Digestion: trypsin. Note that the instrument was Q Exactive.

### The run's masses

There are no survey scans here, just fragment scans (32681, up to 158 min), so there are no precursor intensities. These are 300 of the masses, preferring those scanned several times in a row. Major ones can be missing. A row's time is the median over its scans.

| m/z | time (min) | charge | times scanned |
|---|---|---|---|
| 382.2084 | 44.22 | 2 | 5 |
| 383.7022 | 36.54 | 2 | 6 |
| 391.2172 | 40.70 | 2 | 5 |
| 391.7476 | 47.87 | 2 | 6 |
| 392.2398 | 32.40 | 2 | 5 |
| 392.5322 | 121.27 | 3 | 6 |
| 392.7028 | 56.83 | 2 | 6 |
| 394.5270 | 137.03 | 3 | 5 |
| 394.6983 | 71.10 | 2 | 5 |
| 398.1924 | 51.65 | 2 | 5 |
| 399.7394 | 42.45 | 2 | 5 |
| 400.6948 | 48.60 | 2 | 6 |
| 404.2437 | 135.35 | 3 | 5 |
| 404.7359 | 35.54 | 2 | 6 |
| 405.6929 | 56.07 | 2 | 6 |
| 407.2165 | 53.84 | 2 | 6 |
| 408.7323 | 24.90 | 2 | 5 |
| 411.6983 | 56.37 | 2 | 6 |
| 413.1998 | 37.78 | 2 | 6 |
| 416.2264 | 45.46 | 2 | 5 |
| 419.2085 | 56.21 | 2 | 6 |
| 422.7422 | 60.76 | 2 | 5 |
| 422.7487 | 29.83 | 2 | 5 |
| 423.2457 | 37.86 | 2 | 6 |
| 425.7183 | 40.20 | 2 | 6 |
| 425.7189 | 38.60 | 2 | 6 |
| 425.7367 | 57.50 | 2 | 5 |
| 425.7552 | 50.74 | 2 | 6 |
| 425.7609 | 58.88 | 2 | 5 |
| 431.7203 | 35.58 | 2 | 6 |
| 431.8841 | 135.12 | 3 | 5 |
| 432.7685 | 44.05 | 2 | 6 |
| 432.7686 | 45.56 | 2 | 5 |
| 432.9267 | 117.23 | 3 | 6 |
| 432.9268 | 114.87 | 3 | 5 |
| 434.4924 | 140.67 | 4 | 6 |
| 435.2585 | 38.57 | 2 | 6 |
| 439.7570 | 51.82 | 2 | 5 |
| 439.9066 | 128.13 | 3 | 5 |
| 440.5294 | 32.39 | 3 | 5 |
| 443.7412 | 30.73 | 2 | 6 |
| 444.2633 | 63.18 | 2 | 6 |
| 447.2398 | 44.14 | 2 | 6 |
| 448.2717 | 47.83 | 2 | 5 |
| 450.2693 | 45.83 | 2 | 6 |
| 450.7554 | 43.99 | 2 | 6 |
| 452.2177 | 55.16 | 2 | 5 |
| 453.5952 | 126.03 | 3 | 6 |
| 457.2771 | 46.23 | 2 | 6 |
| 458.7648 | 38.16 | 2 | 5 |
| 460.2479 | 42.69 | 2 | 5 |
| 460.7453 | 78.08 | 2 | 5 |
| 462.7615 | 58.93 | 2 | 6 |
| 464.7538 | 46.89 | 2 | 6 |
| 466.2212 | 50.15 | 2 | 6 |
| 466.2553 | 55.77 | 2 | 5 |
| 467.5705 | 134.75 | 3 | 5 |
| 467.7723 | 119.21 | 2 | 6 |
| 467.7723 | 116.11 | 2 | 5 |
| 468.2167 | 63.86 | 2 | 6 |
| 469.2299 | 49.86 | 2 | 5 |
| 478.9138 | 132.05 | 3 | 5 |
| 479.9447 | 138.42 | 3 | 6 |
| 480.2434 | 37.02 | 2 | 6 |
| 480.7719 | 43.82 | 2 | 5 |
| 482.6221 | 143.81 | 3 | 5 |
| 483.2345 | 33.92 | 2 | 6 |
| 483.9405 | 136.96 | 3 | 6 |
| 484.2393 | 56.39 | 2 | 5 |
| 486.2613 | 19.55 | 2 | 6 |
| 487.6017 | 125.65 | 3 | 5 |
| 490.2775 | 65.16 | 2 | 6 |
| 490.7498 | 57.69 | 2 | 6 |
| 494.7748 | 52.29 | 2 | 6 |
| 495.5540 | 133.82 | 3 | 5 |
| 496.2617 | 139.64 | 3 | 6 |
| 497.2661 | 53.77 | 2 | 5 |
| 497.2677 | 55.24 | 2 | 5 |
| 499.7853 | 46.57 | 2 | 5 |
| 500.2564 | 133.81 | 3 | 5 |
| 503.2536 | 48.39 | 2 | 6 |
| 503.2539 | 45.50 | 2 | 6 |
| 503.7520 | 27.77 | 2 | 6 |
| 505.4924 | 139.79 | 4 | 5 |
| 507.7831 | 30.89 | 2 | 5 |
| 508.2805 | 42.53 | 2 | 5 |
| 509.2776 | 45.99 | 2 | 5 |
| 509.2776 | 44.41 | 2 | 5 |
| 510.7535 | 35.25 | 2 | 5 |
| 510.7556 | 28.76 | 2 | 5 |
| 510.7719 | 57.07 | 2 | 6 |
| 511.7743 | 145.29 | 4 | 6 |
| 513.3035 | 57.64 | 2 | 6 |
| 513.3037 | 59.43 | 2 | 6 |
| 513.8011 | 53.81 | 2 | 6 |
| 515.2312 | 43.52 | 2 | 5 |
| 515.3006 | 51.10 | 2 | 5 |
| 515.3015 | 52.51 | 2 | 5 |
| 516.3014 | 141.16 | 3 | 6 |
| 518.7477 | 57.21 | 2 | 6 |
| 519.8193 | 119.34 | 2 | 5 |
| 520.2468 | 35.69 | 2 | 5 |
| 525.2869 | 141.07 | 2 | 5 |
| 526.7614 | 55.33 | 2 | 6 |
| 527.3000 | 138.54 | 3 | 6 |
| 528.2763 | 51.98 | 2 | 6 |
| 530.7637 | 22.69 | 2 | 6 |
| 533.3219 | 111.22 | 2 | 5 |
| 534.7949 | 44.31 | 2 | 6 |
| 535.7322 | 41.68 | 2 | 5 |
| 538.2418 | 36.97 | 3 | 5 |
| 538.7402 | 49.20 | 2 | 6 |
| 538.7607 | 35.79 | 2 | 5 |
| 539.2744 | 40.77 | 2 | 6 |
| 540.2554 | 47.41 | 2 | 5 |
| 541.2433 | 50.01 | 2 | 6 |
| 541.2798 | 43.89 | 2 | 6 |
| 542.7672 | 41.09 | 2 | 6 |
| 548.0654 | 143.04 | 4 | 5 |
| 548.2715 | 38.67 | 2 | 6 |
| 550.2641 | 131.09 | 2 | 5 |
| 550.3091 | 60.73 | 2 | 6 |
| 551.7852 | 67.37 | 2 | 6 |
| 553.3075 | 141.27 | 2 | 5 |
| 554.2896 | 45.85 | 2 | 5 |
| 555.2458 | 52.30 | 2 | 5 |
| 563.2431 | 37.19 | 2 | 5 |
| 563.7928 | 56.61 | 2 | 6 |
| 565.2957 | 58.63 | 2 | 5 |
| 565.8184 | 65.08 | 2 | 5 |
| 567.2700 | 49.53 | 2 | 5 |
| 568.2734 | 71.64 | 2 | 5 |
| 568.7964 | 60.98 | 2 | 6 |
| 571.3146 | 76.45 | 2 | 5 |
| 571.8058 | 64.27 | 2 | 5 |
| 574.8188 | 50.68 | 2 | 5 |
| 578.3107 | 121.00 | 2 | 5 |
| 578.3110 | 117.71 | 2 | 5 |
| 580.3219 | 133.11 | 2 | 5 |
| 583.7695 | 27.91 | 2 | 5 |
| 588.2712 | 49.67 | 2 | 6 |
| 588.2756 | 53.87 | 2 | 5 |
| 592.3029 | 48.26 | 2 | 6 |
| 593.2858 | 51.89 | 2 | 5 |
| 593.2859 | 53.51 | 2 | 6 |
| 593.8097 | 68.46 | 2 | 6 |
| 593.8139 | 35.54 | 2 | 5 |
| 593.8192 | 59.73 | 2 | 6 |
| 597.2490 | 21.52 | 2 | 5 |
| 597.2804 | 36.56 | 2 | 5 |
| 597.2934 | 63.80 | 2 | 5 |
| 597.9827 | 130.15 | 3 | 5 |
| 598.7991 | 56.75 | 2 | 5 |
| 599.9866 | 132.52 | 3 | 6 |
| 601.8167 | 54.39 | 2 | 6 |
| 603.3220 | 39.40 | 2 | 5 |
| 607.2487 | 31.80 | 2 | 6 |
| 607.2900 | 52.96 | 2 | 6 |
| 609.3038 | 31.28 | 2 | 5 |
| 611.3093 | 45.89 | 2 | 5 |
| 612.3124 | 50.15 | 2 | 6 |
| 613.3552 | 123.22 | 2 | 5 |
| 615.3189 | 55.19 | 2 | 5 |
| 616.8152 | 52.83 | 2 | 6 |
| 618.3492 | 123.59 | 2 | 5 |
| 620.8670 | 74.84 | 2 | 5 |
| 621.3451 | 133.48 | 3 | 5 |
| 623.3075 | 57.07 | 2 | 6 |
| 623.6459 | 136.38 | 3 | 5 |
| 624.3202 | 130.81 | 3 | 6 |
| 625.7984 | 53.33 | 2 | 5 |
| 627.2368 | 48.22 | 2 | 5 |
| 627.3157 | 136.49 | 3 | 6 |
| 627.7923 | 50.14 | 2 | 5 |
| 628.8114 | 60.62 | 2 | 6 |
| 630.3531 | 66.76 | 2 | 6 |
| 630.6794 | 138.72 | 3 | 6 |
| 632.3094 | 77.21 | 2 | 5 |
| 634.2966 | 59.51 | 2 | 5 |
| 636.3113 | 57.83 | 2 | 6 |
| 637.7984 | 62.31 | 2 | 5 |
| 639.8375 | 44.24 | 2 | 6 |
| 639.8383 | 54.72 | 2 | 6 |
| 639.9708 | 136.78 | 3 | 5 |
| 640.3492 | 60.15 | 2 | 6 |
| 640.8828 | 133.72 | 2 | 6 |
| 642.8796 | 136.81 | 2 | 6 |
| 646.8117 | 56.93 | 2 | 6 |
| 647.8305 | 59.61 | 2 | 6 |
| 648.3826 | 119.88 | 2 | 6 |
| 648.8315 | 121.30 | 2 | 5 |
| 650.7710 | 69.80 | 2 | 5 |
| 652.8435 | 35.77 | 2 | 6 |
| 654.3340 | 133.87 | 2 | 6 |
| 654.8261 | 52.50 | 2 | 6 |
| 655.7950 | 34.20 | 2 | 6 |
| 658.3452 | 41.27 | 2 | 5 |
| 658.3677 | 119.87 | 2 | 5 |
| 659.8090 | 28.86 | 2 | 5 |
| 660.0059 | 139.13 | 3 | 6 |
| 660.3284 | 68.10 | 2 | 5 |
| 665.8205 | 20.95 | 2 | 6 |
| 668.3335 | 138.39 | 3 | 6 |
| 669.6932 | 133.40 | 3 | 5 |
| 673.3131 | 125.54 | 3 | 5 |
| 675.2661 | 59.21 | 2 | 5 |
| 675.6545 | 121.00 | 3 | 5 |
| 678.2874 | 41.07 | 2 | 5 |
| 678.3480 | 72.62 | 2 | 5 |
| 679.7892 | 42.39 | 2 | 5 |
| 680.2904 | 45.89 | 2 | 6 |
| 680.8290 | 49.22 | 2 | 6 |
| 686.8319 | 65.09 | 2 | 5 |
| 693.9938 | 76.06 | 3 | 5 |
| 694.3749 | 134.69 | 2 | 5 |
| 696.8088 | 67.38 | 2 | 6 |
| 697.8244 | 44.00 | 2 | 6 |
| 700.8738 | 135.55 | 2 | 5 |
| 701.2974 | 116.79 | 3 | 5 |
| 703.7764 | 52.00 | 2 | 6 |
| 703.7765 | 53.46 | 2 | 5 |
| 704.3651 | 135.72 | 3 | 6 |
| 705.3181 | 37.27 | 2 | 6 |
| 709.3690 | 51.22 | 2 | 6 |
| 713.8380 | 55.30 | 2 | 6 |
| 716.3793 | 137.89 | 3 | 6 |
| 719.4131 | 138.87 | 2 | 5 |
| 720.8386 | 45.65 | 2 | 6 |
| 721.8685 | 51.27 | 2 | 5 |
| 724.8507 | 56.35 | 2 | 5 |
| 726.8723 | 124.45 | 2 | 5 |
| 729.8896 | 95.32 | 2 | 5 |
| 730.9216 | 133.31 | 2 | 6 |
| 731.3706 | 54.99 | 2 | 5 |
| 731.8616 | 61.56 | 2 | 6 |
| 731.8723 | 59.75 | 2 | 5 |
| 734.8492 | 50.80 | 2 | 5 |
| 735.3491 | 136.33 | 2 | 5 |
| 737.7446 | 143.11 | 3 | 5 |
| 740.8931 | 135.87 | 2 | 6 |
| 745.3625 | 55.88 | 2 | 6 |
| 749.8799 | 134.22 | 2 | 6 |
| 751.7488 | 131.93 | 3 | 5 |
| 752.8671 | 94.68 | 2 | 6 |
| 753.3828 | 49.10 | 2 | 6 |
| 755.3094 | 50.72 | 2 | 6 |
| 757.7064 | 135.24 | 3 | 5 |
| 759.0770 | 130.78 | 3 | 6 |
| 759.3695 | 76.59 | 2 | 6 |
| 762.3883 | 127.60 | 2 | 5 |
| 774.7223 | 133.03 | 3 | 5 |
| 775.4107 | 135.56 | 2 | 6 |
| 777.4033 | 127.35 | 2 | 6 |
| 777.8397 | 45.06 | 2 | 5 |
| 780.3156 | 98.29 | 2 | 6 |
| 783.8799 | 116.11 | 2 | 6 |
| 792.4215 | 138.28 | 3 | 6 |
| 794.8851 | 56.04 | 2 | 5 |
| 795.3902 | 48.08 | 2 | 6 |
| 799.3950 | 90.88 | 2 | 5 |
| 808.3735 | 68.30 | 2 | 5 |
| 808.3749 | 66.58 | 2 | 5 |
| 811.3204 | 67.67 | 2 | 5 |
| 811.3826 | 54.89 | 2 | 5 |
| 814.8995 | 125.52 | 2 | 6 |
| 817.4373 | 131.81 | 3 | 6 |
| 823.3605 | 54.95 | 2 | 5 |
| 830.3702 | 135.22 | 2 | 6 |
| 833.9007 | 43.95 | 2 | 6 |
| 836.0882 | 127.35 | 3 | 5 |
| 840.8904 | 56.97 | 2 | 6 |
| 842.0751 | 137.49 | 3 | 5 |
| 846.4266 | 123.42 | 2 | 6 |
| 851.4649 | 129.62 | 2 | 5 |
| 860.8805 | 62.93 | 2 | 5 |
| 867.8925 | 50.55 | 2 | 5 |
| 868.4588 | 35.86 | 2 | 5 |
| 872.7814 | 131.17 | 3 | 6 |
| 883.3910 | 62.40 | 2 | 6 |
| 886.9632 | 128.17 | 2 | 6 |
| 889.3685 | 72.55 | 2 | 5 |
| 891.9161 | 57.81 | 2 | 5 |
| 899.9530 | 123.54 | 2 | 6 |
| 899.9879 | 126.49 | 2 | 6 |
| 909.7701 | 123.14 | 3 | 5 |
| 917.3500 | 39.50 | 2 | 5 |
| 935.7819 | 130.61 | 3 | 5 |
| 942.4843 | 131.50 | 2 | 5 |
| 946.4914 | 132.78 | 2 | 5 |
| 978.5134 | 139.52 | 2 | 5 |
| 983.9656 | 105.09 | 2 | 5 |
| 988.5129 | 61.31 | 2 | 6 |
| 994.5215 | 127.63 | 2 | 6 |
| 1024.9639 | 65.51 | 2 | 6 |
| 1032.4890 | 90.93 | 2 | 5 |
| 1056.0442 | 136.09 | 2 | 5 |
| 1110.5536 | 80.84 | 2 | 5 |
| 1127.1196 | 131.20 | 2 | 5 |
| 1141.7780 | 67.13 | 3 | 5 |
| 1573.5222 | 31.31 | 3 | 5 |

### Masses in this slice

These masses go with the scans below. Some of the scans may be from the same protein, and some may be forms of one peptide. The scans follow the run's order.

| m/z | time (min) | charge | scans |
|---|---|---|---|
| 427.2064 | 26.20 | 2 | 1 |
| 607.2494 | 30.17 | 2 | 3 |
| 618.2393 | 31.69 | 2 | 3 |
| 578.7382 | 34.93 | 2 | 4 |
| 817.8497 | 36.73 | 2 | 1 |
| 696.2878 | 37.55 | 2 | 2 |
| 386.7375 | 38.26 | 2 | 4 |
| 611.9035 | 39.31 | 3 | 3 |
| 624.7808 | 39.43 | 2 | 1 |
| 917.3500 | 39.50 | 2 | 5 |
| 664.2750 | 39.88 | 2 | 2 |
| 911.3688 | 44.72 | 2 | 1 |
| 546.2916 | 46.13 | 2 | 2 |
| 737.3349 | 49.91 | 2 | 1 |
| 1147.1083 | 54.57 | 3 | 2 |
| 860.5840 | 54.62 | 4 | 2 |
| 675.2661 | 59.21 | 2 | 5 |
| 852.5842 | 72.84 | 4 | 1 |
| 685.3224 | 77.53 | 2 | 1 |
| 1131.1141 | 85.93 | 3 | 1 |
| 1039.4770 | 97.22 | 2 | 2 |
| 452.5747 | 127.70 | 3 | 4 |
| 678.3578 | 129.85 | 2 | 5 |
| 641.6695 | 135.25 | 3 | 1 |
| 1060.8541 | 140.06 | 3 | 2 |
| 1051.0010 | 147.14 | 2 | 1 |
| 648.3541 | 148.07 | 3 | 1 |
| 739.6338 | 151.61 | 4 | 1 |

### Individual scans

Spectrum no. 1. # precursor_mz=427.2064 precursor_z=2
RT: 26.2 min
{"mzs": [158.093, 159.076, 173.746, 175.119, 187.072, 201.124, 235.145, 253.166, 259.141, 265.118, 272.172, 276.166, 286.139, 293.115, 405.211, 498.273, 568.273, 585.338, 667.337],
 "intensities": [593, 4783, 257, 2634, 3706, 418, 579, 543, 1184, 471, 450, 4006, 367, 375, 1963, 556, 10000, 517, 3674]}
Candidate peptides:
#1 DAVYETR (high)
Protein: Spermidine synthase (THAPSDRAFT_21371, B8BUZ5, Thalassiosira pseudonana)
Matched peaks: y1 +R at 175.119; y2 +T at 276.166; y3 +E at 405.211; y4 +Y at 568.273; y5 +V at 667.337; b2 +DA at 187.072; b3 +V at 286.139; y1-17 at 158.093; y2-17 at 259.141; a2 at 159.076; internal YE-28 at 265.118; internal YE at 293.115

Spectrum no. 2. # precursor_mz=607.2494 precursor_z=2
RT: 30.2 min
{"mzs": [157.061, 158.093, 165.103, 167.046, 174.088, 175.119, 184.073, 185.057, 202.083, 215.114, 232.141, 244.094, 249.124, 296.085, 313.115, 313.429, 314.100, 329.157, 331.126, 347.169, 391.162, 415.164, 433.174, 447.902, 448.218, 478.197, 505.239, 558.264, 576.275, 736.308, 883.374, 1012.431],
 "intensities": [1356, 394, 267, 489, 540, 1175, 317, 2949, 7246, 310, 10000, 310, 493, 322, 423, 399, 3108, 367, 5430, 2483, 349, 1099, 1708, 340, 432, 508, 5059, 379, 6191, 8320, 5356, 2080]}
Candidate peptides:
#1 SNEFC[Carbamidomethyl]AGTDGR (high)
Protein: Kazal-like domain-containing protein (THAPSDRAFT_23813, B8C788, Thalassiosira pseudonana)
Matched peaks: y1 +R at 175.119; y2 +G at 232.141; y3 +D at 347.169; y4 +T at 448.218; y5 +G at 505.239; y6 +A at 576.275; y7 +C[Carbamidomethyl] at 736.308; y8 +F at 883.374; b2 +SN at 202.083; b3 +E at 331.126; b4 +F at 478.197; y1-17 at 158.093; y2-17 at 215.114; y3-18 at 329.157; y6-18 at 558.264; b2-18 at 184.073; b2-17 at 185.057; b3-18 at 313.115; b3-17 at 314.100; a2 at 174.088; internal NE at 244.094; internal NEF at 391.162

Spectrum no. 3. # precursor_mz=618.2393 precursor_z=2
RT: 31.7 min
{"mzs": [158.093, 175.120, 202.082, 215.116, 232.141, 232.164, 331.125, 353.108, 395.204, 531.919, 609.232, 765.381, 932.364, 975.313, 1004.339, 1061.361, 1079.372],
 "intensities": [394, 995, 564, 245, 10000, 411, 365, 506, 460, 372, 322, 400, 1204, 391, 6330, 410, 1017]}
Candidate peptides:
#1 SNEFC[Carbamidomethyl]AGTDGR with a sodium ion in place of a proton (+21.982 Da) (unlocalised) (low)
Protein: Kazal-like domain-containing protein (THAPSDRAFT_23813, B8C788, Thalassiosira pseudonana), if the peptide is right
Matched peaks: y1 +R at 175.120; y2 +G at 232.141; b2 +SN at 202.082; b3 +E[Cation:Na] at 353.108; b9 at 1004.339; b10 +G at 1061.361; y1-17 at 158.093; y2-17 at 215.116; parent-18^2+ at 609.232; internal GTDG at 331.125

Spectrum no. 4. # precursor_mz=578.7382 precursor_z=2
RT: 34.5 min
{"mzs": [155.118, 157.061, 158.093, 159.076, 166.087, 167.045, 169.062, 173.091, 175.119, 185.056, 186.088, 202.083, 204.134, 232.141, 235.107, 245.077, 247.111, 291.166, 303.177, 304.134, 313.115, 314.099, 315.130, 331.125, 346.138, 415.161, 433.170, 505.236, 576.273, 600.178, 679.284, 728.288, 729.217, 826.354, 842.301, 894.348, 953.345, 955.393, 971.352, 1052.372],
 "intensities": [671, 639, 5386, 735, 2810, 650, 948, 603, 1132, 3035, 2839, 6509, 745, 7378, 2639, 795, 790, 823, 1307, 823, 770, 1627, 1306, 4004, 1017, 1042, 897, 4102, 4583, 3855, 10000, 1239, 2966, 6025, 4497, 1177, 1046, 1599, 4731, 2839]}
Compared with scan 2, the neutral mass is about 57.02 Da lighter. Shared peaks include that scan's b2, b3, y1, y2, y5 and y6. Moved by the same mass: scan 2's y7 to 679.284, y8 to 826.354.
Candidate peptides:
#1 SNEFCAGTDGR (high)
Protein: Kazal-like domain-containing protein (THAPSDRAFT_23813, B8C788, Thalassiosira pseudonana)
Matched peaks: y1 +R at 175.119; y2 +G at 232.141; y5 +GTD at 505.236; y6 +A at 576.273; y7 +C at 679.284; y8 +F at 826.354; y9 +E at 955.393; b2 +SN at 202.083; b3 +E at 331.125; y1-17 at 158.093; b2-17 at 185.056; b3-18 at 313.115; b3-17 at 314.099; internal GT at 159.076

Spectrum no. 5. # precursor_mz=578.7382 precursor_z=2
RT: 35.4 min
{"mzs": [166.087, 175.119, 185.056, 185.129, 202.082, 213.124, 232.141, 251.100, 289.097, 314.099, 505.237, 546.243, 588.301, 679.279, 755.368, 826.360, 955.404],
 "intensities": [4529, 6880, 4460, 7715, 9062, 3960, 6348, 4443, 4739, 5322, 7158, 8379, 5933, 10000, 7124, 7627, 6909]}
Same precursor as scan 4. The peaks in common include that scan's b2, y1, y2, y5 and y7.
Candidate peptides:
#1 SNEFCAGTDGR (high)
Protein: Kazal-like domain-containing protein (THAPSDRAFT_23813, B8C788, Thalassiosira pseudonana)
Matched peaks: y1 +R at 175.119; y2 +G at 232.141; y5 +GTD at 505.237; y7 +CA at 679.279; b2 +SN at 202.082; b2-17 at 185.056; b3-17 at 314.099

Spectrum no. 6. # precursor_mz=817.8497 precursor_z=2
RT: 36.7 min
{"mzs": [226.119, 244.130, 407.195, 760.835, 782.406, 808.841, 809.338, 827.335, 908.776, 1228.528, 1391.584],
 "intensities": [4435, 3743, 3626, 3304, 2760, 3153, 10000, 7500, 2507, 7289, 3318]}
Candidate peptides:
#1 DKYC[Carbamidomethyl]QLPTGEC[Carbamidomethyl]NK, carrying a sodium ion in place of a proton (+21.982 Da) at an undetermined site (low)
Protein: Kazal-like domain-containing protein (THAPSDRAFT_23813, B8C788, Thalassiosira pseudonana), if the peptide is right
Matched peaks: y7 at 827.335; y10 +C[Carbamidomethyl]QL at 1228.528; y11 +Y at 1391.584; b2 +DK at 244.130; b3 +Y at 407.195; b2-18 at 226.119; parent-18^2+ at 808.841; parent-17^2+ at 809.338

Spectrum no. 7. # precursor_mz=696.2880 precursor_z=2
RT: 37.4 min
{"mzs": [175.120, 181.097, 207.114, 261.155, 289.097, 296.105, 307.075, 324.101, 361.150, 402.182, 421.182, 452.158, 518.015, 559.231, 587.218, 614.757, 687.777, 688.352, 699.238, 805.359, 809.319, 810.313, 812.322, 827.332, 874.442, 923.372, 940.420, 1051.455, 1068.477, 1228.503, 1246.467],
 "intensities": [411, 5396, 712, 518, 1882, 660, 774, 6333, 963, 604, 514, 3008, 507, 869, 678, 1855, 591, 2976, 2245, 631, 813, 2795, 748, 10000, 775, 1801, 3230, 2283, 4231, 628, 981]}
Candidate peptides:
#1 YC[Carbamidomethyl]QLPTGEC[Carbamidomethyl]NK + a sodium ion in place of a proton (+21.982 Da) (site open) (fairly high)
Protein: Kazal-like domain-containing protein (THAPSDRAFT_23813, B8C788, Thalassiosira pseudonana)
Matched peaks: y2 +NK at 261.155; y3 +C[Carbamidomethyl] at 421.182; y7 at 827.332; y8 +L at 940.420; y9 +Q at 1068.477; y10 +C[Carbamidomethyl] at 1228.503; y10^2+ at 614.757; b2 +YC[Carbamidomethyl] at 324.101; b3 +Q at 452.158; y7-18 at 809.319; y7-17 at 810.313; y9-17 at 1051.455; a2 at 296.105; parent-17^2+ at 687.777; internal C[Carbamidomethyl]Q at 289.097; internal C[Carbamidomethyl]QL at 402.182

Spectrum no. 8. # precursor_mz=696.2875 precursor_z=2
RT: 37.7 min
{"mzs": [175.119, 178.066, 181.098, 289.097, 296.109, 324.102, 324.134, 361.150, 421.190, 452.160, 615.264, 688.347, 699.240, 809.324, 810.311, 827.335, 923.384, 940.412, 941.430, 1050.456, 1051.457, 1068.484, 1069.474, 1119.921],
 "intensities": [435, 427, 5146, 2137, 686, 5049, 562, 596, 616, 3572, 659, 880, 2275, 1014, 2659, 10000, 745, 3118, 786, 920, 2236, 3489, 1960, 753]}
Candidate peptides:
#1 YC[Carbamidomethyl]QLPTGEC[Carbamidomethyl]NK, carrying a sodium ion in place of a proton (+21.982 Da) at an undetermined site (low)
Protein: Kazal-like domain-containing protein (THAPSDRAFT_23813, B8C788, Thalassiosira pseudonana), if the peptide is right
Matched peaks: y3 +C[Carbamidomethyl]NK at 421.190; y7 at 827.335; y8 +L at 940.412; y9 +Q at 1068.484; b2 +YC[Carbamidomethyl] at 324.102; b3 +Q at 452.160; y7-18 at 809.324; y7-17 at 810.311; y8-17 at 923.384; y9-18 at 1050.456; y9-17 at 1051.457; a2 at 296.109; internal C[Carbamidomethyl]Q at 289.097

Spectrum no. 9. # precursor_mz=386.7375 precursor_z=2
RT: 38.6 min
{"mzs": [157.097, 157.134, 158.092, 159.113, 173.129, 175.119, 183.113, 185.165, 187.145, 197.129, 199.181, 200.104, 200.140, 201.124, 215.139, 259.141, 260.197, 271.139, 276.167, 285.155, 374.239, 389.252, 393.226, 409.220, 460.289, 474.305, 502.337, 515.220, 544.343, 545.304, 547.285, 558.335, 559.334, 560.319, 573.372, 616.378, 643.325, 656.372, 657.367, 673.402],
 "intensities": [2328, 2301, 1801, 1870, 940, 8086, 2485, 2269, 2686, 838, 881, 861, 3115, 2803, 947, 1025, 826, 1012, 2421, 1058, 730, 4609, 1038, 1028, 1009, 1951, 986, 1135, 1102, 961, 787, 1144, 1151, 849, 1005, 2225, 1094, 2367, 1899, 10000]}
Candidate peptides:
#1 VGNLITR (high)
Protein: Fucoxanthin chlorophyll a/c protein 6 (Lhcf6, B8BX92, Thalassiosira pseudonana)
Matched peaks: y1 +R at 175.119; y2 +T at 276.167; y3 +I at 389.252; y4 +L at 502.337; y5 +N at 616.378; y6 +G at 673.402; b2 +VG at 157.097; b3 +N at 271.139; y1-17 at 158.092; y2-17 at 259.141; y6-17 at 656.372; internal IT-28 at 187.145; internal IT-18 at 197.129; internal IT at 215.139; internal GNL at 285.155

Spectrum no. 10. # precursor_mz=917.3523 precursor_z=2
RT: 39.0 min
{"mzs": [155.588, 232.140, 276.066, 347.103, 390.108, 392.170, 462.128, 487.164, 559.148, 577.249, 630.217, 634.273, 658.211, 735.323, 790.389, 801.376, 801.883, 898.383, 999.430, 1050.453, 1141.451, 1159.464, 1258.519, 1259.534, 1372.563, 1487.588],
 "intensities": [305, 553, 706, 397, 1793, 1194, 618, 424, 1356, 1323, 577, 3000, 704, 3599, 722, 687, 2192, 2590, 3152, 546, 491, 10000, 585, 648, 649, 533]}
Candidate peptides:
#1 GEC[Carbamidomethyl]DNVC[Carbamidomethyl]TYTGGQC[Carbamidomethyl]GR (high)
Protein: a variant or close relative of Kazal-like domain-containing protein (THAPSDRAFT_23813, B8C788, Thalassiosira pseudonana)
Matched peaks: y2 +GR at 232.140; y3 +C[Carbamidomethyl] at 392.170; y5 +GQ at 577.249; y6 +G at 634.273; y7 +T at 735.323; y8 +Y at 898.383; y9 +T at 999.430; y10 +C[Carbamidomethyl] at 1159.464; y11 +V at 1258.519; y12 +N at 1372.563; y13 +D at 1487.588; b3 +GEC[Carbamidomethyl] at 347.103; b4 +D at 462.128; y10-18 at 1141.451; b5-17 at 559.148; b6-17 at 658.211; internal C[Carbamidomethyl]D at 276.066; internal C[Carbamidomethyl]DN at 390.108

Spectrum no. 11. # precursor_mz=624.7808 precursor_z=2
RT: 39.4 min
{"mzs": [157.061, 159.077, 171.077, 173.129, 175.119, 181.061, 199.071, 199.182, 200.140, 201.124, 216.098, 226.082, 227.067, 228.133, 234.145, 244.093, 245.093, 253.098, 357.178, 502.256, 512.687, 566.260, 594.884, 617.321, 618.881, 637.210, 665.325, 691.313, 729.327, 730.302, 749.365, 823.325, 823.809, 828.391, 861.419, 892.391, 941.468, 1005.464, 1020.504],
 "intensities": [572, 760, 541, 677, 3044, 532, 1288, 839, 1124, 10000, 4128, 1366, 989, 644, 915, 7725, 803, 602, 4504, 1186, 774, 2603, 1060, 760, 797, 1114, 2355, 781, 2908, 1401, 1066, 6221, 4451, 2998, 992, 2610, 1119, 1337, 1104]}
Candidate peptides:
#1 NELYYGQM[Oxidation]SK (high)
Protein: Spermidine synthase (THAPSDRAFT_21371, B8BUZ5, Thalassiosira pseudonana)
Matched peaks: y2 +SK at 234.145; y5 +GQM[Oxidation] at 566.260; y6 +Y at 729.327; y7 +Y at 892.391; y8 +L at 1005.464; b2 +NE at 244.093; b3 +L at 357.178; y6-64 at 665.325; y7-64 at 828.391; b2-18 at 226.082; b2-17 at 227.067; a2 at 216.098

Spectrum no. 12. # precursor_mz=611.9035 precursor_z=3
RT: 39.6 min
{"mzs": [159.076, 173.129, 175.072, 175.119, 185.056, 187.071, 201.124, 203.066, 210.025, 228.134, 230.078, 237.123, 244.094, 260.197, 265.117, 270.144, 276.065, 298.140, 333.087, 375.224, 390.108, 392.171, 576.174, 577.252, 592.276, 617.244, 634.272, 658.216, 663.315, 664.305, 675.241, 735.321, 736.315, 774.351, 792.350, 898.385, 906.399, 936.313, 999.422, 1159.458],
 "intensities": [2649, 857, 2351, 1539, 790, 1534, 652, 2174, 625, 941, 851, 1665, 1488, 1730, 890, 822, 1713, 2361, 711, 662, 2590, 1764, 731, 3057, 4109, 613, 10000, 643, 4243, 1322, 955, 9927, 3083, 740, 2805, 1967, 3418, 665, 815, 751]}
The same neutral mass as scan 10, in a different charge state. The peaks in common include that scan's y3, y5, y6, y7, y8, y9 and y10.
Candidate peptides:
#1 GEC[Carbamidomethyl]DNVC[Carbamidomethyl]TYTGGQC[Carbamidomethyl]GR (high)
Protein: a variant or close relative of Kazal-like domain-containing protein (THAPSDRAFT_23813, B8C788, Thalassiosira pseudonana)
Matched peaks: y1 +R at 175.119; y3 +C[Carbamidomethyl]G at 392.171; y5 +GQ at 577.252; y6 +G at 634.272; y7 +T at 735.321; y8 +Y at 898.385; y9 +T at 999.422; y10 +C[Carbamidomethyl] at 1159.458; b2 +GE at 187.071; b5 +C[Carbamidomethyl]DN at 576.174; b6 +V at 675.241; b8 +C[Carbamidomethyl]T at 936.313; y6-17 at 617.244; b6-17 at 658.216; a2 at 159.076; internal DN at 230.078; internal TY-28 at 237.123; internal TY at 265.117; internal C[Carbamidomethyl]D at 276.065; internal C[Carbamidomethyl]DN at 390.108

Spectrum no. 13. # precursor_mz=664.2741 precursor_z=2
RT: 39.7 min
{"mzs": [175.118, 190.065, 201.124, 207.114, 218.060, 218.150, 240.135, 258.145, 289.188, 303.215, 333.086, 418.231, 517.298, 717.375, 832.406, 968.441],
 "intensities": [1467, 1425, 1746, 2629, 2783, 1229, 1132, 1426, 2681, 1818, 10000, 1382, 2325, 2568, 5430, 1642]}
Candidate peptides:
#1 C[Carbamidomethyl]GDYDAEVEAAK (high)
Protein: Spermidine synthase (THAPSDRAFT_21371, B8BUZ5, Thalassiosira pseudonana)
Matched peaks: y2 +AK at 218.150; y3 +A at 289.188; y4 +E at 418.231; y5 +V at 517.298; y7 +AE at 717.375; y8 +D at 832.406; b2 +C[Carbamidomethyl]G at 218.060; b3 +D at 333.086; y2-17 at 201.124; a2 at 190.065

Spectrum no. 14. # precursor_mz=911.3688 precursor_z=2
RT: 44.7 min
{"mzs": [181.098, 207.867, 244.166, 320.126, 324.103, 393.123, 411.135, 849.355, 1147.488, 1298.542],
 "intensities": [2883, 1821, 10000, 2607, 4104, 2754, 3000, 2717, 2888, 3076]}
Candidate peptides:
#1 YC[Carbamidomethyl]SLSC[Carbamidomethyl]GTC[Carbamidomethyl]DQM[Oxidation]VPK (fairly high)
Protein: Spermidine synthase (THAPSDRAFT_21371, B8BUZ5, Thalassiosira pseudonana)
Matched peaks: y2 +PK at 244.166; y11 at 1298.542; b2 +YC[Carbamidomethyl] at 324.103; b3 +S at 411.135; y10-64 at 1147.488; b3-18 at 393.123

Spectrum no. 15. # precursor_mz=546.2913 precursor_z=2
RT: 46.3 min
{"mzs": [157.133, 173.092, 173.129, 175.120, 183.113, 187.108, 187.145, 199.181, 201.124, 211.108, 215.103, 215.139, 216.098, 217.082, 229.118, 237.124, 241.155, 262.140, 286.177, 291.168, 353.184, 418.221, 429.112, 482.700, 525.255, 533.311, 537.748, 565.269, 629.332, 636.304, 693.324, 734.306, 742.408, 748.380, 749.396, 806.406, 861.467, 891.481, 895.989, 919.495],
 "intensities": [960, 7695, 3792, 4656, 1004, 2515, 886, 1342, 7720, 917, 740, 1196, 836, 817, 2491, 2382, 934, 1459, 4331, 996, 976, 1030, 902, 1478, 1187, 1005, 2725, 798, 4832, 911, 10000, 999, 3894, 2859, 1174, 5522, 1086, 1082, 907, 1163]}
Candidate peptides:
#1 TAILGAM[Oxidation]GVDK (high)
Protein: Spermidine synthase (THAPSDRAFT_21371, B8BUZ5, Thalassiosira pseudonana)
Matched peaks: y2 +DK at 262.140; y5 +M[Oxidation]GV at 565.269; y6 +A at 636.304; y7 +G at 693.324; y8 +L at 806.406; y9 +I at 919.495; b2 +TA at 173.092; b3 +I at 286.177; y8-64 at 742.408

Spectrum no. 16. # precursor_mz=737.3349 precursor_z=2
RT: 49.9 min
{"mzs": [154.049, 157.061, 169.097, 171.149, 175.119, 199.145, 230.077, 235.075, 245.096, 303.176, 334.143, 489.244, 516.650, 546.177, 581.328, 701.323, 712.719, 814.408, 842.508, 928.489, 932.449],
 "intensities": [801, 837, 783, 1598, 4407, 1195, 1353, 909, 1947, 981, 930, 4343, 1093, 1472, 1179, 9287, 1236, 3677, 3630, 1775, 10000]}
Candidate peptides:
#1 NDDNSIIPDGEQR picked at isotope +1 (high)
Protein: Eukaryotic translation initiation factor 3 subunit M (THAPSDRAFT_22170, B8C1E6, Thalassiosira pseudonana)
Matched peaks: y1 +R at 175.119; y2 +Q at 303.176; y4 +GE at 489.244; y6 +PD at 701.323; y7 +I at 814.408; b2 +ND at 230.077; b5 +DNS at 546.177

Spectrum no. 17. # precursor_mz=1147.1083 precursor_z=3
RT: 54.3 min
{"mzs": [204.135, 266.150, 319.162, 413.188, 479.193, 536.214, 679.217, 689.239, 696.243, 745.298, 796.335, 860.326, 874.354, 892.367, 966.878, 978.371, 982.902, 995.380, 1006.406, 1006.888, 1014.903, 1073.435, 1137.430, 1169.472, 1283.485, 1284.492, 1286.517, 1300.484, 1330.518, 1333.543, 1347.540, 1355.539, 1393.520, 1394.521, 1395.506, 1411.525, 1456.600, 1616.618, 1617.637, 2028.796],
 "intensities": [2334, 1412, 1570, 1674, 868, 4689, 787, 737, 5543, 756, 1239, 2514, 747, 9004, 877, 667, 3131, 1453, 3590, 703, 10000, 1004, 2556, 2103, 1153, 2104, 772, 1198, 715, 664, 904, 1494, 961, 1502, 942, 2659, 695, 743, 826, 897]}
Candidate peptides:
#1 IATDMM[Dioxidation]EGNC[Carbamidomethyl]QQPPAM[Oxidation]C[Carbamidomethyl]TADYNPVC[Carbamidomethyl]GC[Carbamidomethyl]DGK (low)
#2 IATDM[Dioxidation]MEGNC[Carbamidomethyl]QQPPAM[Oxidation]C[Carbamidomethyl]TADYNPVC[Carbamidomethyl]GC[Carbamidomethyl]DGK (low)
Positional isomers that this scan does not fully resolve.
Protein: Kazal-like domain-containing protein (THAPSDRAFT_23813, B8C788, Thalassiosira pseudonana), if the peptide is right
Matched peaks (top candidate): y2 +GK at 204.135; y3 +D at 319.162; y4 +C[Carbamidomethyl] at 479.193; y5 +G at 536.214; y6 +C[Carbamidomethyl] at 696.243; y8 +PV at 892.367; y9 +N at 1006.406; y10 +Y at 1169.472; y11 +D at 1284.492; y12 +A at 1355.539; y14 +C[Carbamidomethyl]T at 1616.618; y18 at 2028.796; y18^2+ at 1014.903; b9 at 995.380; b12 +C[Carbamidomethyl]QQ at 1411.525; y6-17 at 679.217; y8-18 at 874.354; y18-64^2+ at 982.902; b12-18 at 1393.520; internal PPA at 266.150; internal PPAM[Oxidation] at 413.188; internal PVC[Carbamidomethyl]GC[Carbamidomethyl]D at 689.239; b12-18 isotope at 1394.521

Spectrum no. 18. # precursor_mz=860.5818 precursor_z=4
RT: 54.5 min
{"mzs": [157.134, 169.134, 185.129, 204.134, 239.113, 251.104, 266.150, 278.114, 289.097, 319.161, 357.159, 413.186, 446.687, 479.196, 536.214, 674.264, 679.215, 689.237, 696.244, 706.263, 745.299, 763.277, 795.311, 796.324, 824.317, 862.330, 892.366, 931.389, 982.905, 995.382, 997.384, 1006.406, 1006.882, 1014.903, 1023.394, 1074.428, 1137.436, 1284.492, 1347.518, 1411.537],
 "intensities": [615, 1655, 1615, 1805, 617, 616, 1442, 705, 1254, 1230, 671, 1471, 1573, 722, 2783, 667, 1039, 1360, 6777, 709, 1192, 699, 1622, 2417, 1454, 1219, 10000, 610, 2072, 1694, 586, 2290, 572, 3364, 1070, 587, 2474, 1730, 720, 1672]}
Candidate peptides:
#1 IATDM[Dioxidation]MEGNC[Carbamidomethyl]QQPPAM[Oxidation]C[Carbamidomethyl]TADYNPVC[Carbamidomethyl]GC[Carbamidomethyl]DGK (very low)
#2 IATDMM[Dioxidation]EGNC[Carbamidomethyl]QQPPAM[Oxidation]C[Carbamidomethyl]TADYNPVC[Carbamidomethyl]GC[Carbamidomethyl]DGK (very low)
Positional isomers that this scan does not fully resolve.
Protein: Kazal-like domain-containing protein (THAPSDRAFT_23813, B8C788, Thalassiosira pseudonana), if the peptide is right
Matched peaks (top candidate): y2 +GK at 204.134; y3 +D at 319.161; y4 +C[Carbamidomethyl] at 479.196; y5 +G at 536.214; y6 +C[Carbamidomethyl] at 696.244; y7 +V at 795.311; y8 +P at 892.366; y8^2+ at 446.687; y9 +N at 1006.406; y11 +DY at 1284.492; y18^2+ at 1014.903; b2 +IA at 185.129; b7 at 824.317; b9 +GN at 995.382; b12 +C[Carbamidomethyl]QQ at 1411.537; y6-17 at 679.215; y18-64^2+ at 982.905; a2 at 157.134; a7 at 796.324; internal PPA at 266.150; internal YN at 278.114; internal C[Carbamidomethyl]Q at 289.097; internal PVC[Carbamidomethyl] at 357.159; internal PPAM[Oxidation] at 413.186; internal PPAM[Oxidation]C[Carbamidomethyl]T at 674.264; internal PVC[Carbamidomethyl]GC[Carbamidomethyl]D at 689.237

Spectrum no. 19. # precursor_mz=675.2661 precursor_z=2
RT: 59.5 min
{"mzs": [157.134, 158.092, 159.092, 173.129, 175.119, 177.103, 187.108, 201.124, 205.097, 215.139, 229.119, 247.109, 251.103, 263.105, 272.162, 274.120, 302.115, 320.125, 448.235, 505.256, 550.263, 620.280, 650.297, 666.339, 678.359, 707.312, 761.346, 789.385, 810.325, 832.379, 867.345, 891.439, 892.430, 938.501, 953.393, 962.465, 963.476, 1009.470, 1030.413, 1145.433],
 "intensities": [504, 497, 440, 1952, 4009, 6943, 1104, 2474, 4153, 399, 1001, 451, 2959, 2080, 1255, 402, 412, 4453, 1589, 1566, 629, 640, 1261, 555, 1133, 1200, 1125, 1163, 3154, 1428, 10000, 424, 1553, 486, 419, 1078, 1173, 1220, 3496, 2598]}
Candidate peptides:
#1 FDGYC[Carbamidomethyl]SDAVC[Carbamidomethyl]R (low)
#2 FDYGC[Carbamidomethyl]SDAVC[Carbamidomethyl]R (very low)
These differ by one swap of neighbours.
Matched peaks (top candidate): y1 +R at 175.119; y4 +AVC[Carbamidomethyl] at 505.256; y5 +D at 620.280; y6 +S at 707.312; y7 +C[Carbamidomethyl] at 867.345; y8 +Y at 1030.413; b2 +FD at 263.105; b3 +G at 320.125; y1-17 at 158.092; b3-18 at 302.115

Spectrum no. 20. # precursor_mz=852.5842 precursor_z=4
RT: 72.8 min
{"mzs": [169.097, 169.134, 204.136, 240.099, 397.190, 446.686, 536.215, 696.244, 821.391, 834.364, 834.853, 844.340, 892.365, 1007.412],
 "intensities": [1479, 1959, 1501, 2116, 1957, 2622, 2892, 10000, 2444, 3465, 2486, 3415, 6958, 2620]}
Candidate peptides:
#1 IATDMM[Oxidation]EGNC[Carbamidomethyl]QQPPAMC[Carbamidomethyl]TADYNPVC[Carbamidomethyl]GC[Carbamidomethyl]DGK (very low)
#2 IATDM[Oxidation]MEGNC[Carbamidomethyl]QQPPAMC[Carbamidomethyl]TADYNPVC[Carbamidomethyl]GC[Carbamidomethyl]DGK (very low)
#3 IATDMMEGNC[Carbamidomethyl]QQPPAM[Oxidation]C[Carbamidomethyl]TADYNPVC[Carbamidomethyl]GC[Carbamidomethyl]DGK (very low)
Positional isomers that this scan does not fully resolve.
Protein: Kazal-like domain-containing protein (THAPSDRAFT_23813, B8C788, Thalassiosira pseudonana), if the peptide is right
Matched peaks (top candidate): y2 +GK at 204.136; y4^2+ +C[Carbamidomethyl]D at 240.099; y5 +G at 536.215; y6 +C[Carbamidomethyl] at 696.244; y8 +PV at 892.365; y8^2+ at 446.686; internal PA at 169.097; internal PPAM at 397.190

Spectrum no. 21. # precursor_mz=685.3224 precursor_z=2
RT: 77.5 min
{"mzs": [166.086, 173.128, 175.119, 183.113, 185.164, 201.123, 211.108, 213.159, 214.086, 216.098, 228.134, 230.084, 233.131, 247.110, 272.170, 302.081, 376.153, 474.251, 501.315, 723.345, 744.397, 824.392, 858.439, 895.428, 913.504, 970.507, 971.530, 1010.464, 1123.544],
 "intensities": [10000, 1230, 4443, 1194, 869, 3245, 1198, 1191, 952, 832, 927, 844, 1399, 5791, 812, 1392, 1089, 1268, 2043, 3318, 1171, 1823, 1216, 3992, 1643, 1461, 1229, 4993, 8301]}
Candidate peptides:
#1 VM[Oxidation]IDATGESQFR (high)
Protein: Fucoxanthin chlorophyll a/c protein 6 (Lhcf6, B8BX92, Thalassiosira pseudonana)
Matched peaks: y1 +R at 175.119; y6 at 723.345; y7 +T at 824.392; y8 +A at 895.428; y9 +D at 1010.464; y10 +I at 1123.544; b2 +VM[Oxidation] at 247.110; b2-64 at 183.113; internal SQ at 216.098; internal M[Oxidation]ID at 376.153

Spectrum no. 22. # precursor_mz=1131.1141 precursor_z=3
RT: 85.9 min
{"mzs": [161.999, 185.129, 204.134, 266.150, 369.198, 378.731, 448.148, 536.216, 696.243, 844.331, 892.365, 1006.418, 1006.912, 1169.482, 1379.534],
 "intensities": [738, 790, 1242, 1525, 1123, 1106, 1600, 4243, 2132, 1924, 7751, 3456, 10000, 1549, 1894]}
Candidate peptides:
#1 IATDMMEGNC[Carbamidomethyl]QQPPAMC[Carbamidomethyl]TADYNPVC[Carbamidomethyl]GC[Carbamidomethyl]DGK (fairly high)
Protein: Kazal-like domain-containing protein (THAPSDRAFT_23813, B8C788, Thalassiosira pseudonana)
Matched peaks: y2 +GK at 204.134; y5 +GC[Carbamidomethyl]D at 536.216; y6 +C[Carbamidomethyl] at 696.243; y8 +PV at 892.365; y9 +N at 1006.418; y10 +Y at 1169.482; y18^2+ at 1006.912; b2 +IA at 185.129; b12 at 1379.534; internal PPA at 266.150; internal C[Carbamidomethyl]TAD at 448.148

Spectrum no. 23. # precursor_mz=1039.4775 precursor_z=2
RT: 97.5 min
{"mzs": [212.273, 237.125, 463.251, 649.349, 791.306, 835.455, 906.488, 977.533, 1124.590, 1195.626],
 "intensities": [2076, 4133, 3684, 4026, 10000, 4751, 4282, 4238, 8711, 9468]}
Candidate peptides:
#1 TYSNEC[Carbamidomethyl]QAFAASVSVASTGK (fairly high)
Protein: Kazal-like domain-containing protein (THAPSDRAFT_23813, B8C788, Thalassiosira pseudonana)
Matched peaks: y5 at 463.251; y7 +SV at 649.349; y9 +SV at 835.455; y10 +A at 906.488; y11 +A at 977.533; y12 +F at 1124.590; y13 +A at 1195.626; a2 at 237.125

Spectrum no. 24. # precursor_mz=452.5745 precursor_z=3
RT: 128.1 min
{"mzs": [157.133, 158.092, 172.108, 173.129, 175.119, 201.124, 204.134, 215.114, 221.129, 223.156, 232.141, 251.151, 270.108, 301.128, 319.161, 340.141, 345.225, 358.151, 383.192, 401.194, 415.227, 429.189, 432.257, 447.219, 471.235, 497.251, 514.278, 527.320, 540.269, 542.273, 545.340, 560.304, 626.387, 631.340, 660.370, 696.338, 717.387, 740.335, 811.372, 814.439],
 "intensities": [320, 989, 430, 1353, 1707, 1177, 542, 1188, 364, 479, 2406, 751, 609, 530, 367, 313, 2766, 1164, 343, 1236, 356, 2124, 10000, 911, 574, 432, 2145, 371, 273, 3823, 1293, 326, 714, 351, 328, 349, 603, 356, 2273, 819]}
Candidate peptides:
#1 AGYHLPGDISLGR (high)
Protein: Fucoxanthin chlorophyll a/c protein 6 (Lhcf6, B8BX92, Thalassiosira pseudonana)
Matched peaks: y1 +R at 175.119; y2 +G at 232.141; y3 +L at 345.225; y4 +S at 432.257; y5 +I at 545.340; y6 +D at 660.370; y7 +G at 717.387; y8 +P at 814.439; b4 at 429.189; b5 +L at 542.273; b8 +PGD at 811.372; y1-17 at 158.092; y2-17 at 215.114; y4-17 at 415.227; a4 at 401.194; a5 at 514.278; internal IS-28 at 173.129; internal IS at 201.124; internal HL-28 at 223.156; internal HL at 251.151; internal PGD at 270.108; internal YH at 301.128; internal GYH at 358.151; internal LPGD at 383.192; internal GYHL at 471.235

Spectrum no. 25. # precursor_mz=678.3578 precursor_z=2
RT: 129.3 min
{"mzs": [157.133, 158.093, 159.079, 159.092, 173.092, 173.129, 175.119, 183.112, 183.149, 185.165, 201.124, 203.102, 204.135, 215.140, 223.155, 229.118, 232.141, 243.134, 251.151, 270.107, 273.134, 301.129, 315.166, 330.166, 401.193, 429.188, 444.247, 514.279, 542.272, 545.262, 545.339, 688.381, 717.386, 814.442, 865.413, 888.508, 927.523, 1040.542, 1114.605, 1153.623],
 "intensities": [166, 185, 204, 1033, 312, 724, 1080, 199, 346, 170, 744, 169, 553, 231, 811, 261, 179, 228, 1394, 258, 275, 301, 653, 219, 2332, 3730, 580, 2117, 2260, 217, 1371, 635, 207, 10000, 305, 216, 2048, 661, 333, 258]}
The same neutral mass as scan 24, in a different charge state. Recurring here: scan 24's b4, b5, y1, y2, y5, y7 and y8.
Candidate peptides:
#1 AGYHLPGDISLGR (high)
Protein: Fucoxanthin chlorophyll a/c protein 6 (Lhcf6, B8BX92, Thalassiosira pseudonana)
Matched peaks: y1 +R at 175.119; y2 +G at 232.141; y5 +ISL at 545.339; y7 +GD at 717.386; y8 +P at 814.442; y9 +L at 927.523; b4 at 429.188; b5 +L at 542.272; y1-17 at 158.093; a4 at 401.193; a5 at 514.279; internal IS-28 at 173.129; internal IS-18 at 183.112; internal IS at 201.124; internal HL-28 at 223.155; internal DI at 229.118; internal HL at 251.151; internal PGD at 270.107; internal YH-28 at 273.134; internal YH at 301.129

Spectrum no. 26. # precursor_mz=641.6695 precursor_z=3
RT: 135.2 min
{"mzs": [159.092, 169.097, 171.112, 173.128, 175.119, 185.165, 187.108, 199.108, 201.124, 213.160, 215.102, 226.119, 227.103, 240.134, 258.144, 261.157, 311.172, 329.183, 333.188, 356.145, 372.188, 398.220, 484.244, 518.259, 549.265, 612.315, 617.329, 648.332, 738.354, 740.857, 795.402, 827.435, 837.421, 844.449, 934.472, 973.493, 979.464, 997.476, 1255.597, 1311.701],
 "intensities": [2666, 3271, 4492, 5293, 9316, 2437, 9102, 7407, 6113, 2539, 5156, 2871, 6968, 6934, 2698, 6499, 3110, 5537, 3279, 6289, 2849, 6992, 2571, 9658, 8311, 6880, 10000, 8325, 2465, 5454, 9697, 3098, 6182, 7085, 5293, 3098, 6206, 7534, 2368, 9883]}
Candidate peptides:
#1 VDFLHPQIEGGLVEQNK (high)
Protein: Spermidine synthase (THAPSDRAFT_21371, B8BUZ5, Thalassiosira pseudonana)
Matched peaks: y2 +NK at 261.157; y4 +EQ at 518.259; y5 +V at 617.329; y8 +GGL at 844.449; y9 +E at 973.493; y12 +PQI at 1311.701; b2 +VD at 215.102; b5 +FLH at 612.315; b7 +PQ at 837.421; y3-17 at 372.188; y8-17 at 827.435; a2 at 187.108; internal FLH at 398.220

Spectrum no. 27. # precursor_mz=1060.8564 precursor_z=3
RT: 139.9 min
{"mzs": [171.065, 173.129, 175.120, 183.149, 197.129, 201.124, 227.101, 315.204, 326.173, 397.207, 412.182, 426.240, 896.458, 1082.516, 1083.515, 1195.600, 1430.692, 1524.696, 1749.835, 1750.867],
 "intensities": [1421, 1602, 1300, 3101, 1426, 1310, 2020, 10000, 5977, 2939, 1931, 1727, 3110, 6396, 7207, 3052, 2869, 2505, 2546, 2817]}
Candidate peptides:
#1 AGYEVEIASPEGGAVPIDAASLGEGFFTEPAK picked at isotope +1 (low)
Protein: DJ-1/PfpI domain-containing protein (THAPS_6979, B5YN08, Thalassiosira pseudonana), if the peptide is right
Matched peaks: y3 +PAK at 315.204; y8 at 896.458; y10 +GE at 1082.516; y11 +L at 1195.600; y17 at 1749.835; b15 at 1430.692; y2-17 at 201.124; y4-18 at 426.240; internal VP at 197.129; internal PE at 227.101; internal PID at 326.173; internal PIDA at 397.207; internal PEGGA at 412.182; y10 isotope at 1083.515

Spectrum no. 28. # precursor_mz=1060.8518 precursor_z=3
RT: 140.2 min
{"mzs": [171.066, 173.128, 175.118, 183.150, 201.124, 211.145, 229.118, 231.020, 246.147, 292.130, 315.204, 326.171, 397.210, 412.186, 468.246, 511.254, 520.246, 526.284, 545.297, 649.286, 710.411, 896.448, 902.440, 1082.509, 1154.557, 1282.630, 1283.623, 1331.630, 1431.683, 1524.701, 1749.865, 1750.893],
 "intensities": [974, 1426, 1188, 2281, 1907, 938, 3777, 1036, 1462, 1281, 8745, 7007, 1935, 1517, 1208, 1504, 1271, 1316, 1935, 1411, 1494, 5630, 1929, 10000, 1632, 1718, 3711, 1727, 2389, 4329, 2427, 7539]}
Candidate peptides:
#1 AGYEVEIASPEGGAVPIDAASLGEGFFTEPAK picked at isotope +1 (fairly high)
Protein: DJ-1/PfpI domain-containing protein (THAPS_6979, B5YN08, Thalassiosira pseudonana)
Matched peaks: y3 +PAK at 315.204; y5 +TE at 545.297; y8 +GFF at 896.448; y10 +GE at 1082.509; y12 +SL at 1282.630; y17 at 1749.865; b3 +AGY at 292.130; b5 +EV at 520.246; b6 +E at 649.286; b14 at 1331.630; y2-17 at 201.124; b9-18 at 902.440; internal PI-28 at 183.150; internal PI at 211.145; internal EV at 229.118; internal PID at 326.171; internal PIDA at 397.210; internal PEGGA at 412.186; internal PIDAA at 468.246; internal PEGGAV at 511.254; y12 isotope at 1283.623

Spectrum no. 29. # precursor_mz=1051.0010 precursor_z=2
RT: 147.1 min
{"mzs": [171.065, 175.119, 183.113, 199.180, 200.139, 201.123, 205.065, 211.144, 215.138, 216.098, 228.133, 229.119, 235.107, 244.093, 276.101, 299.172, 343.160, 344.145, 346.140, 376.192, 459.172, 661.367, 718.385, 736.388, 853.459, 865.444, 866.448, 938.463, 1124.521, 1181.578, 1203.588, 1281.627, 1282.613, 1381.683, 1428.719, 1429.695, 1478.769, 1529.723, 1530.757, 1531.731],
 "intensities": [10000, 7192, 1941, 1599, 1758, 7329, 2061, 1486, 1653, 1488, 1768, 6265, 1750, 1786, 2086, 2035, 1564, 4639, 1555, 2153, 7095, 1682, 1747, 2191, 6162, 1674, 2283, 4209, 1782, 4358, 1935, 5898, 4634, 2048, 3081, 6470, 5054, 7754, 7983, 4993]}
Candidate peptides:
#1 DLDDITFTEWFTQLGGSR (high)
Protein: Zeta-carotene desaturase, chloroplastic/chromoplastic (THAPSDRAFT_24832, B8CCC6, Thalassiosira pseudonana)
Matched peaks: y1 +R at 175.119; y4 +GGS at 376.192; y7 +TQL at 718.385; y8 +F at 865.444; y11 +TEW at 1281.627; y12 +F at 1428.719; y13 +T at 1529.723; b2 +DL at 229.119; b3 +D at 344.145; b4 +D at 459.172; a2 at 201.123; internal LGG at 228.133; internal QLG at 299.172

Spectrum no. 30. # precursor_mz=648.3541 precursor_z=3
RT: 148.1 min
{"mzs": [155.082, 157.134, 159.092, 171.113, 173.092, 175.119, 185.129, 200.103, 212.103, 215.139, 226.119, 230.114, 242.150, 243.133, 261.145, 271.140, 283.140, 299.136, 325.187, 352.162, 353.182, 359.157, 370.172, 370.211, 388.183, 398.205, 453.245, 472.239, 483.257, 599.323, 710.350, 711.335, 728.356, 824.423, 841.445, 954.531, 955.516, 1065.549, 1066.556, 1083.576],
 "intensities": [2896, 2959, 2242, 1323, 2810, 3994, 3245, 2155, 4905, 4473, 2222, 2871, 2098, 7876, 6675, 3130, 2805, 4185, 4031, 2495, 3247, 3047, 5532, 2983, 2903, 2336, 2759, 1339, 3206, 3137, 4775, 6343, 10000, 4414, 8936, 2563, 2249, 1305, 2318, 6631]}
Candidate peptides:
#1 QAAVTQEILEIVSGATALE (fairly high)
Protein: ATP synthase gamma chain, chloroplastic (THAPSDRAFT_40156, B8C0W4, Thalassiosira pseudonana)
Matched peaks: y2 +LE at 261.145; b2 +QA at 200.103; b3 +A at 271.140; b4 +V at 370.211; b6 +TQ at 599.323; b7 +E at 728.356; b8 +I at 841.445; b9 +L at 954.531; b10 +E at 1083.576; y2-18 at 243.133; b4-17 at 353.182; b5-18 at 453.245; b7-18 at 710.350; b7-17 at 711.335; b8-17 at 824.423; b10-18 at 1065.549; b10-17 at 1066.556; internal AT-18 at 155.082; internal AL-28 at 157.134; internal AV at 171.113; internal AT at 173.092; internal AL at 185.129; internal TQ-18 at 212.103; internal TQ at 230.114; internal AAV at 242.150; internal TQE at 359.157; internal TQEI at 472.239

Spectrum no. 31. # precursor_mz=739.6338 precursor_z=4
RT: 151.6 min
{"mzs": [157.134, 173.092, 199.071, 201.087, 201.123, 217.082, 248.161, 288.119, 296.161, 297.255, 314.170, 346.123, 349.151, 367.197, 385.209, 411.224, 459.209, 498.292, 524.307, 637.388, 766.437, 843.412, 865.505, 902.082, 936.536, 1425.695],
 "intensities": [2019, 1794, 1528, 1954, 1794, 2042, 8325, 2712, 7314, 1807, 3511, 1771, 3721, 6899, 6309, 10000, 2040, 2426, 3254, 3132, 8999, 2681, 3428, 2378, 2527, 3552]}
Candidate peptides:
#1 EALAISEEIINSFLSGETDAVELLYTK (high)
Protein: ATP synthase gamma chain, chloroplastic (THAPSDRAFT_40156, B8C0W4, Thalassiosira pseudonana)
Matched peaks: y2 +TK at 248.161; y3 +Y at 411.224; y4 +L at 524.307; y5 +L at 637.388; y6 +E at 766.437; y7 +V at 865.505; y8 +A at 936.536; b2 +EA at 201.087; b3 +L at 314.170; b4 +A at 385.209; b5 +I at 498.292; b8 +SEE at 843.412; b3-18 at 296.161; b4-18 at 367.197; a2 at 173.092; internal SE-18 at 199.071; internal IS at 201.123; internal SE at 217.082; internal GET at 288.119; internal SEE at 346.123; internal NSF at 349.151; internal ISEE at 459.209

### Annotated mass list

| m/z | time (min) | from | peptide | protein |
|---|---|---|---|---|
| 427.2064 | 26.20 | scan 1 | DAVYETR | Spermidine synthase (B8BUZ5) |
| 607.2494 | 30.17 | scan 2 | SNEFC[Carbamidomethyl]AGTDGR | Kazal-like domain-containing protein (B8C788) |
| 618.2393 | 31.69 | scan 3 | SNEFC[Carbamidomethyl]AGTDGR plus a sodium ion in place of a proton (+21.982 Da), site not determined (only a guess) | Kazal-like domain-containing protein (B8C788), if the peptide is right |
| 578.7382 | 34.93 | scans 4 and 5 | SNEFCAGTDGR | Kazal-like domain-containing protein (B8C788) |
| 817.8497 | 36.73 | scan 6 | DKYC[Carbamidomethyl]QLPTGEC[Carbamidomethyl]NK plus a sodium ion in place of a proton (+21.982 Da), site not determined (only a guess) | Kazal-like domain-containing protein (B8C788), if the peptide is right |
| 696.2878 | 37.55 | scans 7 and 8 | YC[Carbamidomethyl]QLPTGEC[Carbamidomethyl]NK + a sodium ion in place of a proton (+21.982 Da) (site open) | Kazal-like domain-containing protein (B8C788) |
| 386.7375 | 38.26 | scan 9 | VGNLITR | Lhcf6 |
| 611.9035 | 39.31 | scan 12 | GEC[Carbamidomethyl]DNVC[Carbamidomethyl]TYTGGQC[Carbamidomethyl]GR | a variant or close relative of Kazal-like domain-containing protein (B8C788) |
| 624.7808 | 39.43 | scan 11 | NELYYGQM[Oxidation]SK | Spermidine synthase (B8BUZ5) |
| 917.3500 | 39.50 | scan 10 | GEC[Carbamidomethyl]DNVC[Carbamidomethyl]TYTGGQC[Carbamidomethyl]GR | a variant or close relative of Kazal-like domain-containing protein (B8C788) |
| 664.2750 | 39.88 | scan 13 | C[Carbamidomethyl]GDYDAEVEAAK | Spermidine synthase (B8BUZ5) |
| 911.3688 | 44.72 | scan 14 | YC[Carbamidomethyl]SLSC[Carbamidomethyl]GTC[Carbamidomethyl]DQM[Oxidation]VPK | Spermidine synthase (B8BUZ5) |
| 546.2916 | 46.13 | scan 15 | TAILGAM[Oxidation]GVDK | Spermidine synthase (B8BUZ5) |
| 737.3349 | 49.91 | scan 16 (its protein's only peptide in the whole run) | NDDNSIIPDGEQR picked at isotope +1 | Eukaryotic translation initiation factor 3 subunit M (B8C1E6) (rests on one peptide) |
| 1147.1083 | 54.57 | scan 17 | IATDMM[Dioxidation]EGNC[Carbamidomethyl]QQPPAM[Oxidation]C[Carbamidomethyl]TADYNPVC[Carbamidomethyl]GC[Carbamidomethyl]DGK (only a guess) | Kazal-like domain-containing protein (B8C788), if the peptide is right |
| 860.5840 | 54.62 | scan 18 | IATDM[Dioxidation]MEGNC[Carbamidomethyl]QQPPAM[Oxidation]C[Carbamidomethyl]TADYNPVC[Carbamidomethyl]GC[Carbamidomethyl]DGK (only a guess) | Kazal-like domain-containing protein (B8C788), if the peptide is right |
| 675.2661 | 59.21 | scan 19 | FDGYC[Carbamidomethyl]SDAVC[Carbamidomethyl]R (only a guess) | - |
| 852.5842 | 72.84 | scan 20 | IATDMM[Oxidation]EGNC[Carbamidomethyl]QQPPAMC[Carbamidomethyl]TADYNPVC[Carbamidomethyl]GC[Carbamidomethyl]DGK (only a guess) | Kazal-like domain-containing protein (B8C788), if the peptide is right |
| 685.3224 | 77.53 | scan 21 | VM[Oxidation]IDATGESQFR | Lhcf6 |
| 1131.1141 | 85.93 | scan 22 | IATDMMEGNC[Carbamidomethyl]QQPPAMC[Carbamidomethyl]TADYNPVC[Carbamidomethyl]GC[Carbamidomethyl]DGK | Kazal-like domain-containing protein (B8C788) |
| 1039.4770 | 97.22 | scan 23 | TYSNEC[Carbamidomethyl]QAFAASVSVASTGK | Kazal-like domain-containing protein (B8C788) |
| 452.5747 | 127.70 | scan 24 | AGYHLPGDISLGR | Lhcf6 |
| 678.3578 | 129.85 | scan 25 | AGYHLPGDISLGR | Lhcf6 |
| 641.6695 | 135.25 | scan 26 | VDFLHPQIEGGLVEQNK | Spermidine synthase (B8BUZ5) |
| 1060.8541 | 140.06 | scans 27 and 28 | AGYEVEIASPEGGAVPIDAASLGEGFFTEPAK picked at isotope +1 | DJ-1/PfpI domain-containing protein (B5YN08) |
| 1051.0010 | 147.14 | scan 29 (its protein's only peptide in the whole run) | DLDDITFTEWFTQLGGSR | Zeta-carotene desaturase, chloroplastic/chromoplastic (B8CCC6) (rests on one peptide) |
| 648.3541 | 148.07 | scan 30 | QAAVTQEILEIVSGATALE | ATP synthase gamma chain, chloroplastic (B8C0W4) |
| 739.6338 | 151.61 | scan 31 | EALAISEEIINSFLSGETDAVELLYTK | ATP synthase gamma chain, chloroplastic (B8C0W4) |

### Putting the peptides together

- Scans 1, 11, 13, 14, 15 and 26: 6 peptides of Spermidine synthase (THAPSDRAFT_21371, B8BUZ5, Thalassiosira pseudonana). These scans cover residues 104-110, 275-284, 312-328, 361-372, 479-489 and 955-969 of its 970 residues.
- Scans 2, 4, 5, 7, 10, 12, 22 and 23: 5 peptides of Kazal-like domain-containing protein (THAPSDRAFT_23813, B8C788, Thalassiosira pseudonana) or of its close relatives. Scans 3, 6, 8, 17, 18 and 20 may belong here too.
- Scans 9, 21, 24 and 25: 3 peptides of Fucoxanthin chlorophyll a/c protein 6 (Lhcf6, B8BX92, Thalassiosira pseudonana). These scans cover residues 78-97 and 134-145 of its 201 residues.
- Scans 30 and 31: 2 peptides of ATP synthase gamma chain, chloroplastic (THAPSDRAFT_40156, B8C0W4, Thalassiosira pseudonana). These scans cover residues 201-227 and 349-367 of its 367 residues.